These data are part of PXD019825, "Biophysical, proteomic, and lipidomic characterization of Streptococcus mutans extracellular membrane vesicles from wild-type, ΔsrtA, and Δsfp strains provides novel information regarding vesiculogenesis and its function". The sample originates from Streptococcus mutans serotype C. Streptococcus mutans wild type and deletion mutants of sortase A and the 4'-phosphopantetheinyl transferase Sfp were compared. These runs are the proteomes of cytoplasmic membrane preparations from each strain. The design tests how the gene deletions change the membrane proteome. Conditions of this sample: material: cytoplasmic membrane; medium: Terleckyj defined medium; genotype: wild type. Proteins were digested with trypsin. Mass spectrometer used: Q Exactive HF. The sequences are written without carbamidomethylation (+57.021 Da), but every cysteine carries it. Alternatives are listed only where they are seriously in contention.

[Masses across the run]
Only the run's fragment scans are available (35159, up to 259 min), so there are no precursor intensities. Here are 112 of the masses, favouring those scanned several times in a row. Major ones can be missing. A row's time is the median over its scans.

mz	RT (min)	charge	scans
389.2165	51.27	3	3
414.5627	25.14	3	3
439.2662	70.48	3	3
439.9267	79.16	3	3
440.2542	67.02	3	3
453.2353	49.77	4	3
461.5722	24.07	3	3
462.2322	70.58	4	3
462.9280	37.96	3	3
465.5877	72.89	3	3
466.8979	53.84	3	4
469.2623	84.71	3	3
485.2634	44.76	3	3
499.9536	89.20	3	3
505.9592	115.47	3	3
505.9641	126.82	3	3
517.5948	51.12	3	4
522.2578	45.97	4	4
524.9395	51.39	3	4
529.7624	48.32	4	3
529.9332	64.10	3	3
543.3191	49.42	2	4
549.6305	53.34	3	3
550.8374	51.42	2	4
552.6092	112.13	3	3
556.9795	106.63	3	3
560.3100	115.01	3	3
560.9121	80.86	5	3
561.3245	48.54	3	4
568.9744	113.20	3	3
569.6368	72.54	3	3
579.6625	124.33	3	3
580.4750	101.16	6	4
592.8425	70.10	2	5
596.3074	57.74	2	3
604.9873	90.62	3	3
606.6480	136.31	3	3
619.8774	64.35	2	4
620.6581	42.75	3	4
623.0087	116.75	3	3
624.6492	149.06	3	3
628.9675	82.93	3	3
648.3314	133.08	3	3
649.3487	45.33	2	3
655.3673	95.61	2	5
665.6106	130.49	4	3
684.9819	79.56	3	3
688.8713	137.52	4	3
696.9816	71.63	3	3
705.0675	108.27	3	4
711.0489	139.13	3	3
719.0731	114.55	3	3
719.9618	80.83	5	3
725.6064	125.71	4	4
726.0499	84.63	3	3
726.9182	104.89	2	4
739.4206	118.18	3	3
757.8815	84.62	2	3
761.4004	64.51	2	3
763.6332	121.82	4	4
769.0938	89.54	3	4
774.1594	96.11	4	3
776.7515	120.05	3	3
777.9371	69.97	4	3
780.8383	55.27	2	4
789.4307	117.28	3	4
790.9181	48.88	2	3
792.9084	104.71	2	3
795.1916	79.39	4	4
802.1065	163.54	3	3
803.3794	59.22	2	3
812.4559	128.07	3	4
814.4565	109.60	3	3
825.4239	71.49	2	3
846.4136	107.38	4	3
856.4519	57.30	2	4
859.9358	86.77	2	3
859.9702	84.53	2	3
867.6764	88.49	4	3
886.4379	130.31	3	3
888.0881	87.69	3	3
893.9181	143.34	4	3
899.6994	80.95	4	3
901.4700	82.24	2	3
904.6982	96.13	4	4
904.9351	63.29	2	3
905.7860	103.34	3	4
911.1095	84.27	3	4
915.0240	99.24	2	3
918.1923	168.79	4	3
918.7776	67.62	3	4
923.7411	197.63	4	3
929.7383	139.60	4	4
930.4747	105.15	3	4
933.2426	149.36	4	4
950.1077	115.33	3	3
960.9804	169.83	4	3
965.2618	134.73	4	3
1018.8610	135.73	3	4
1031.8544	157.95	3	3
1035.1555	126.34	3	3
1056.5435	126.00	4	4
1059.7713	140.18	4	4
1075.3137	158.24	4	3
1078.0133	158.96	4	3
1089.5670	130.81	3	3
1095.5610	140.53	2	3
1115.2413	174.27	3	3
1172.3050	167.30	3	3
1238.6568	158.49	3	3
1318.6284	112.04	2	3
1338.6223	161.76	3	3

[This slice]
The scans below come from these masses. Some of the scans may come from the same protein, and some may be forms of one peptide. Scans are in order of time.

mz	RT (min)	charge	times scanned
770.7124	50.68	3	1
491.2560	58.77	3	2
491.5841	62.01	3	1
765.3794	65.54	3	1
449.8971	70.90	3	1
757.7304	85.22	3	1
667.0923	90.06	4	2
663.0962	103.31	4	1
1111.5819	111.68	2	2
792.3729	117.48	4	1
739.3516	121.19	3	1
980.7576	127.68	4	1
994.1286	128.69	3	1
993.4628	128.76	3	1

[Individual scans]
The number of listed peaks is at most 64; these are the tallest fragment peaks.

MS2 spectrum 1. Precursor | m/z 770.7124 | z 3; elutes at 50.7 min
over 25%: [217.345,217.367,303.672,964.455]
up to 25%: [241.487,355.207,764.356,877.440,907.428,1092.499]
First choice: TPHEEAVLNNIQFM[Oxidation]ESVHAK [0.90]
Protein: Ribonucleoside-diphosphate reductase subunit beta (nrdG, Q8DV43)
Fragment assignments: 355.207 is y(3), 764.356 is b(7), 877.440 is b(8), 964.455 is y(8)

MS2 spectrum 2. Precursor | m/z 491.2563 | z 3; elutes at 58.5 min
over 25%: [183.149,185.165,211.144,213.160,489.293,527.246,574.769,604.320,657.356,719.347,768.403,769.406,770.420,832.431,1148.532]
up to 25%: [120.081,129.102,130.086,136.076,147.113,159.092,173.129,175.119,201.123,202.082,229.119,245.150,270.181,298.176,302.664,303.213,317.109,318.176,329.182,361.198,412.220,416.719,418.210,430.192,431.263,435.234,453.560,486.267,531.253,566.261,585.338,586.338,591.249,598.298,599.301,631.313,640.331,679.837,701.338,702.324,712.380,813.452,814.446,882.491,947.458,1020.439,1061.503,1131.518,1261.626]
First choice: IPLSNDLDDWRK [0.99]
Protein: Ribonucleoside-diphosphate reductase subunit beta (nrdG, Q8DV43)
Fragment assignments: 129.102 is y(1)-18, 130.086 is y(1)-17, 147.113 is y(1), 159.092 is immonium W, 173.129 is int(LS-28), 183.149 is a(2), 201.123 is int(LS), 202.082 is int(SN), 211.144 is b(2), 229.119 is int(DL), 245.150 is y(3)^2+, 298.176 is int(PLS), 302.664 is y(4)^2+, 303.213 is y(2), 317.109 is int(SND), 412.220 is int(PLSN), 416.719 is y(6)^2+, 430.192 is int(LSND), 453.560 is y(11)^3+, 489.293 is y(3), 527.246 is int(PLSND), 531.253 is y(8)^2+, 566.261 is y(9)-17^2+, 574.769 is y(9)^2+, 604.320 is y(4), 631.313 is y(10)^2+, 640.331 is b(6), 679.837 is y(11)^2+, 701.338 is y(5)-18, 702.324 is y(5)-17, 719.347 is y(5), 832.431 is y(6), 947.458 is y(7), 1061.503 is y(8), 1148.532 is y(9), 1261.626 is y(10)
Likely interfering peptide: VLGLYPYR (2+, m/z 490.78): 175.119 is y(1), 213.160 is b(2), 270.181 is b(3), 435.234 is y(3), 598.298 is y(4), 768.403 is y(6)

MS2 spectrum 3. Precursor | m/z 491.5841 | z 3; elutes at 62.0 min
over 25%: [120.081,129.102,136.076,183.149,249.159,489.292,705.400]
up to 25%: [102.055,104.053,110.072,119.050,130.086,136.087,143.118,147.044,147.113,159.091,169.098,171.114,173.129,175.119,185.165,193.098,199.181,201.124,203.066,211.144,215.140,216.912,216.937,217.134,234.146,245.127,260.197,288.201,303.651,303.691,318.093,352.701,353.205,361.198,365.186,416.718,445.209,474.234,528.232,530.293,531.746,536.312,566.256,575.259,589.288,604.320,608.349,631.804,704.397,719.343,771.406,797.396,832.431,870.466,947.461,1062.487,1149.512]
Against scan 2, this peptide measures about 0.98 Da heavier. Recurring here: that scan's b(2), y(1), y(3), y(4), y(5), y(6), y(6)^2+ and y(7). Moved by the same mass, divided by the ion's charge: that scan's y(8) to 1062.487, y(8)^2+ to 531.746, y(9) to 1149.512, y(9)^2+ to 575.259, y(10)^2+ to 631.804.
First choice: IPLSN[Deamidated]DLDDWRK [0.99]
Protein: Ribonucleoside-diphosphate reductase subunit beta (nrdG, Q8DV43)
Fragment assignments: 129.102 is y(1)-18, 130.086 is y(1)-17, 147.113 is y(1), 159.091 is immonium W, 183.149 is a(2), 211.144 is b(2), 318.093 is int(SN[Deamidated]D), 416.718 is y(6)^2+, 474.234 is y(7)^2+, 489.292 is y(3), 528.232 is int(PLSN[Deamidated]D), 531.746 is y(8)^2+, 566.256 is y(9)-18^2+, 575.259 is y(9)^2+, 604.320 is y(4), 631.804 is y(10)^2+, 719.343 is y(5), 832.431 is y(6), 947.461 is y(7), 1062.487 is y(8), 1149.512 is y(9)

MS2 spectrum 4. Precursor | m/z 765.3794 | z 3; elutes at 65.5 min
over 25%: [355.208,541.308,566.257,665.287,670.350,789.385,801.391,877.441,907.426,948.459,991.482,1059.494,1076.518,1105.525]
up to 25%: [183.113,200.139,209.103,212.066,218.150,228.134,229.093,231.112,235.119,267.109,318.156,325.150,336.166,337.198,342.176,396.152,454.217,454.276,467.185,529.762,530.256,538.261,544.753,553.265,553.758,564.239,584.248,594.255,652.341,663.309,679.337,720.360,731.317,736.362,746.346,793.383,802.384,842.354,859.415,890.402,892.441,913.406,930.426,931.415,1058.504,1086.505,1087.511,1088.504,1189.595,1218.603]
Compared with scan 1, this peptide measures about 16.00 Da lighter. The peaks in common include that scan's b(8) and y(3). Shifted by that mass: scan 1's y(8) to 948.459.
First choice: TPHEEAVLNNIQFMESVHAK [0.99]
Protein: Ribonucleoside-diphosphate reductase subunit beta (nrdG, Q8DV43)
Fragment assignments: 200.139 is y(2)-18, 209.103 is int(HA), 218.150 is y(2), 228.134 is int(LN), 229.093 is int(NN), 235.119 is int(PH), 267.109 is int(HE), 318.156 is b(3)-18, 336.166 is b(3), 337.198 is y(3)-18, 342.176 is int(LNN), 355.208 is y(3), 396.152 is int(HEE), 454.276 is y(4), 467.185 is int(HEEA), 529.762 is y(9)-18^2+, 541.308 is y(5), 544.753 is b(10)-17^2+, 553.265 is b(10)^2+, 564.239 is int(PHEEA), 566.257 is a(5), 594.255 is b(5), 652.341 is y(6)-18, 663.309 is int(PHEEAV), 665.287 is b(6), 670.350 is y(6), 746.346 is b(7)-18, 801.391 is y(7), 877.441 is b(8), 948.459 is y(8), 991.482 is b(9), 1058.504 is y(9)-18, 1059.494 is y(9)-17, 1076.518 is y(9), 1087.511 is b(10)-18, 1088.504 is b(10)-17, 1105.525 is b(10), 1189.595 is y(10), 1218.603 is b(11)

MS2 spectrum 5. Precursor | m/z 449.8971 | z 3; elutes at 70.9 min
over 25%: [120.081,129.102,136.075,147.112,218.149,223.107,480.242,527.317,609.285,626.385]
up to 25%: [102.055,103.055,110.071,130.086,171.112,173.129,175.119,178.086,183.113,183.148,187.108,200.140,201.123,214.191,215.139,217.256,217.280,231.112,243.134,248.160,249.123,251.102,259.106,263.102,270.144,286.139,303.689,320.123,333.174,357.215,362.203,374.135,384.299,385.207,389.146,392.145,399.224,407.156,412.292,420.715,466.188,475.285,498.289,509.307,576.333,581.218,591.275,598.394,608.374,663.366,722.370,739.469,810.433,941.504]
First choice: SYSSIFSTLNTK [0.99]
Protein: Ribonucleoside-diphosphate reductase subunit beta (nrdG, Q8DV43)
Fragment assignments: 120.081 is immonium F, 129.102 is y(1)-18, 130.086 is y(1)-17, 136.075 is immonium Y, 147.112 is y(1), 223.107 is a(2), 248.160 is y(2), 251.102 is b(2), 320.123 is b(3)-18, 362.203 is y(3), 407.156 is b(4)-18, 475.285 is y(4), 576.333 is y(5), 663.366 is y(6), 810.433 is y(7)
Likely interfering peptide: KLGLDVIEFDAK (3+, m/z 449.92): 218.149 is y(2), 333.174 is y(3), 412.292 is b(4), 480.242 is y(4), 527.317 is b(5), 609.285 is y(5), 626.385 is b(6), 722.370 is y(6), 739.469 is b(7)

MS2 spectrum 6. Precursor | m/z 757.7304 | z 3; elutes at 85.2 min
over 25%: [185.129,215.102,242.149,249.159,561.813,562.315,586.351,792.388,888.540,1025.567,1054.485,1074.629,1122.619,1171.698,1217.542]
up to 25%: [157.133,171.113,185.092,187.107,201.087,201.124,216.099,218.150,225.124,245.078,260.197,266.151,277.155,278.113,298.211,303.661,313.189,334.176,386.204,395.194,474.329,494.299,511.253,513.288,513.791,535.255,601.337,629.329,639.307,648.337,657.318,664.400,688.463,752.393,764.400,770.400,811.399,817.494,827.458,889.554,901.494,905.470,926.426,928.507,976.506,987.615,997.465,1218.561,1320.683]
First choice: no confident match
Several fragments fit a peptide of similar m/z: IQAEAGSLYNTPPTYGIYIAK (3+, m/z 757.40): 218.150 is y(2), 242.149 is b(2), 313.189 is b(3), 494.299 is y(4), 657.318 is b(7), 664.400 is y(6), 770.400 is b(8), 1025.567 is y(9), 1122.619 is y(10)

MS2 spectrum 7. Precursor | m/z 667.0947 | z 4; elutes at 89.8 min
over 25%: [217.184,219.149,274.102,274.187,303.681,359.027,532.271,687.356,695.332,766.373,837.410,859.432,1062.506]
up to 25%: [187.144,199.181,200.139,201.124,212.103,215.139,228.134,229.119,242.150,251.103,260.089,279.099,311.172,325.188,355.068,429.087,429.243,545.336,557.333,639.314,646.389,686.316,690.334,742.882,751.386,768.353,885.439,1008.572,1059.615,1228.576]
First choice: VFGGLTLLDTM[Oxidation]QSQSGVEAIRGDVR [0.60]
Protein: Ribonucleoside-diphosphate reductase subunit beta (nrdG, Q8DV43), if the peptide is right
Fragment assignments: 219.149 is a(2), 228.134 is int(GGL), 274.187 is y(2), 687.356 is y(13)^2+, 742.882 is y(14)-17^2+, 751.386 is y(14)^2+

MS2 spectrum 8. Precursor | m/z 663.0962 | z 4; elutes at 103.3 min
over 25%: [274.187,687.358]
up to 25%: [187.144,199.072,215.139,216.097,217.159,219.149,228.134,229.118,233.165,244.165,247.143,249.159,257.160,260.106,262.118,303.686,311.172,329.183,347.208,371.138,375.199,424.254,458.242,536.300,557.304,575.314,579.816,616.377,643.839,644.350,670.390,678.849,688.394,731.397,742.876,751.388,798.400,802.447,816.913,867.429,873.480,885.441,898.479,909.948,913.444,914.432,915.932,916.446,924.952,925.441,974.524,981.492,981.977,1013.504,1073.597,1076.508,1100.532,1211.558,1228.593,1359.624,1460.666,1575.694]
First choice: VFGGLTLLDTMQSQSGVEAIRGDVR [0.99]
Protein: Ribonucleoside-diphosphate reductase subunit beta (nrdG, Q8DV43)
Fragment assignments: 187.144 is int(LT-28), 215.139 is int(LT), 216.097 is int(QS), 219.149 is a(2), 228.134 is int(GGL), 229.118 is int(LD), 247.143 is b(2), 257.160 is y(2)-17, 260.106 is int(MQ), 262.118 is int(FGG), 274.187 is y(2), 329.183 is int(GGLT), 375.199 is int(FGGL), 536.300 is y(10)^2+, 557.304 is b(6)-18, 575.314 is b(6), 579.816 is y(11)^2+, 643.839 is y(12)^2+, 670.390 is b(7)-18, 678.849 is y(13)-17^2+, 687.358 is y(13)^2+, 688.394 is b(7), 742.876 is y(14)-17^2+, 751.388 is y(14)^2+, 816.913 is y(15)^2+, 867.429 is y(16)^2+, 898.479 is y(8)-17, 915.932 is y(17)-18^2+, 916.446 is y(17)-17^2+, 924.952 is y(17)^2+, 981.492 is y(18)^2+

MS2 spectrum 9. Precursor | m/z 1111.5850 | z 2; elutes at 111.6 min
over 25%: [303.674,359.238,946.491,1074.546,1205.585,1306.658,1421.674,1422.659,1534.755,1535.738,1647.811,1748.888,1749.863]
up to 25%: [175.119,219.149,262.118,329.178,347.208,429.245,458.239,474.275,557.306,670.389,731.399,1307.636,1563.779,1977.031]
First choice: VFGGLTLLDTMQSQSGVEAIR [0.90]
Protein: Ribonucleoside-diphosphate reductase subunit beta (nrdG, Q8DV43)
Fragment assignments: 175.119 is y(1), 219.149 is a(2), 262.118 is int(FGG), 329.178 is int(GGLT), 359.238 is y(3), 474.275 is b(5), 557.306 is b(6)-18, 670.389 is b(7)-18, 731.399 is y(7), 946.491 is y(9), 1074.546 is y(10), 1205.585 is y(11), 1306.658 is y(12), 1421.674 is y(13), 1534.755 is y(14), 1647.811 is y(15), 1748.888 is y(16)

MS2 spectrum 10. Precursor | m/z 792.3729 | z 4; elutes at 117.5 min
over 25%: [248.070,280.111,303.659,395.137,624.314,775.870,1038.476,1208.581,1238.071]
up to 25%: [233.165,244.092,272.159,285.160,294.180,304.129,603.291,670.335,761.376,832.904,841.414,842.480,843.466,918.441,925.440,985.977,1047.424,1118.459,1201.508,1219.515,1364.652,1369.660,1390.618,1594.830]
First choice: unknown

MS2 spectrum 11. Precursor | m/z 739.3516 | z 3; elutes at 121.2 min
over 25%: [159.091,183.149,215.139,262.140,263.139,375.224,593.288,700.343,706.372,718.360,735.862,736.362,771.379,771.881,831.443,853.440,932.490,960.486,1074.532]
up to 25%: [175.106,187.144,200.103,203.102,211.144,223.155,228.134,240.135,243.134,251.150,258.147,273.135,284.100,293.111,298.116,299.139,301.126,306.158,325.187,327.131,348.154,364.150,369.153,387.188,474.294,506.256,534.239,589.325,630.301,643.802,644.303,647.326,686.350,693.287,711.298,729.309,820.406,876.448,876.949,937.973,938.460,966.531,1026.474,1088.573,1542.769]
First choice: TTYYEAINWNEIEDVIDK [0.99]
Protein: Ribonucleoside-diphosphate reductase subunit beta (nrdG, Q8DV43)
Fragment assignments: 159.091 is immonium W, 175.106 is a(2), 203.102 is b(2), 262.140 is y(2), 348.154 is b(3)-18, 364.150 is int(YEA), 375.224 is y(3), 474.294 is y(4), 589.325 is y(5), 700.343 is y(6)-18, 711.298 is b(6)-18, 718.360 is y(6), 729.309 is b(6), 735.862 is y(12)-17^2+, 736.362 is y(12)-17^2+ isotope, 771.379 is y(13)-17^2+, 771.881 is y(13)-17^2+ isotope, 831.443 is y(7), 960.486 is y(8), 1074.532 is y(9)
Likely interfering peptide: HLEFFNTHPYIAAPILGVTLALEEEK (4+, m/z 738.89): 251.150 is b(2), 534.239 is y(4), 647.326 is y(5), 932.490 is y(8), 1026.474 is b(8)

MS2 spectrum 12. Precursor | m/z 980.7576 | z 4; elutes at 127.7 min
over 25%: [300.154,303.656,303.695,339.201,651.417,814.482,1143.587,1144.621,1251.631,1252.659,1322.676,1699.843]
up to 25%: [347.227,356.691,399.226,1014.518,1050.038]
First choice: unassigned

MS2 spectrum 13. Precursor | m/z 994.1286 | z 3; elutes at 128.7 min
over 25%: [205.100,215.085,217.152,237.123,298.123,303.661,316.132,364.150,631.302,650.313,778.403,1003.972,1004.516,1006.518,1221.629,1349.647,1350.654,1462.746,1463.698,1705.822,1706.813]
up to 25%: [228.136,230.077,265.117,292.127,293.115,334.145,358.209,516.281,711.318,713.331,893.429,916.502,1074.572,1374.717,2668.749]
First choice: MTTYYEAIN[Deamidated]WNEIEDVIDKSTWEK isolated at M+1 [0.40] or MTTYYEAINWN[Deamidated]EIEDVIDKSTWEK isolated at M+1 [0.40] or MTTYYEAINWNEIEDVIDKSTWEK isolated at M+2 [0.10]
Protein: Ribonucleoside-diphosphate reductase subunit beta (nrdG, Q8DV43)
Fragment assignments, assuming the first: 205.100 is a(2), 215.085 is b(2)-18, 316.132 is b(3)-18, 334.145 is b(3), 364.150 is int(YEA), 650.313 is y(5), 778.403 is y(6), 893.429 is y(7), 1003.972 is y(16)^2+, 1006.518 is y(8), 1349.647 is y(11), 1350.654 is y(11) isotope, 1462.746 is y(12), 1705.822 is y(14), 1706.813 is y(14) isotope

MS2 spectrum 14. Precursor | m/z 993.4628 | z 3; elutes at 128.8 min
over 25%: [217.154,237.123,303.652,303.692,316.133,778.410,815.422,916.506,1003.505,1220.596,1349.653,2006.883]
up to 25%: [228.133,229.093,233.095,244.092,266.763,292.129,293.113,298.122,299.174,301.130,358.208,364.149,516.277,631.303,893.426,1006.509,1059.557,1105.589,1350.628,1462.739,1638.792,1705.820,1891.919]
First choice: MTTYYEAINWNEIEDVIDKSTWEK [0.90]
Protein: Ribonucleoside-diphosphate reductase subunit beta (nrdG, Q8DV43)
Fragment assignments: 233.095 is b(2), 316.133 is b(3)-18, 364.149 is int(YEA), 778.410 is y(6), 893.426 is y(7), 1006.509 is y(8), 1105.589 is y(9), 1220.596 is y(10), 1349.653 is y(11), 1462.739 is y(12), 1705.820 is y(14), 1891.919 is y(15)

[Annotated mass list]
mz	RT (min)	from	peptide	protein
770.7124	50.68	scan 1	TPHEEAVLNNIQFM[Oxidation]ESVHAK	nrdG
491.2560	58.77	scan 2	IPLSNDLDDWRK	nrdG
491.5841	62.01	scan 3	IPLSN[Deamidated]DLDDWRK	nrdG
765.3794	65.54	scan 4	TPHEEAVLNNIQFMESVHAK	nrdG
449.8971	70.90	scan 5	SYSSIFSTLNTK	nrdG
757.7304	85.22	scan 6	unassigned	-
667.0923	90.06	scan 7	VFGGLTLLDTM[Oxidation]QSQSGVEAIRGDVR (uncertain)	nrdG, if the peptide is right
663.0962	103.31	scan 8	VFGGLTLLDTMQSQSGVEAIRGDVR	nrdG
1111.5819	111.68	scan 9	VFGGLTLLDTMQSQSGVEAIR	nrdG
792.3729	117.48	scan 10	unassigned	-
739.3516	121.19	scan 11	TTYYEAINWNEIEDVIDK	nrdG
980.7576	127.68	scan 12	unassigned	-
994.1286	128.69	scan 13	MTTYYEAIN[Deamidated]WNEIEDVIDKSTWEK isolated at M+1 (uncertain)	nrdG
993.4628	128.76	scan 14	MTTYYEAINWNEIEDVIDKSTWEK	nrdG

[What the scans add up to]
- Scans 1, 2, 3, 4, 5, 8, 9, 11, 13 and 14: 7 peptides of Ribonucleoside-diphosphate reductase subunit beta (nrdG, Q8DV43). These scans cover residues 1-24, 35-46 and 58-114 of its 319 residues. Scan 7 may belong here too.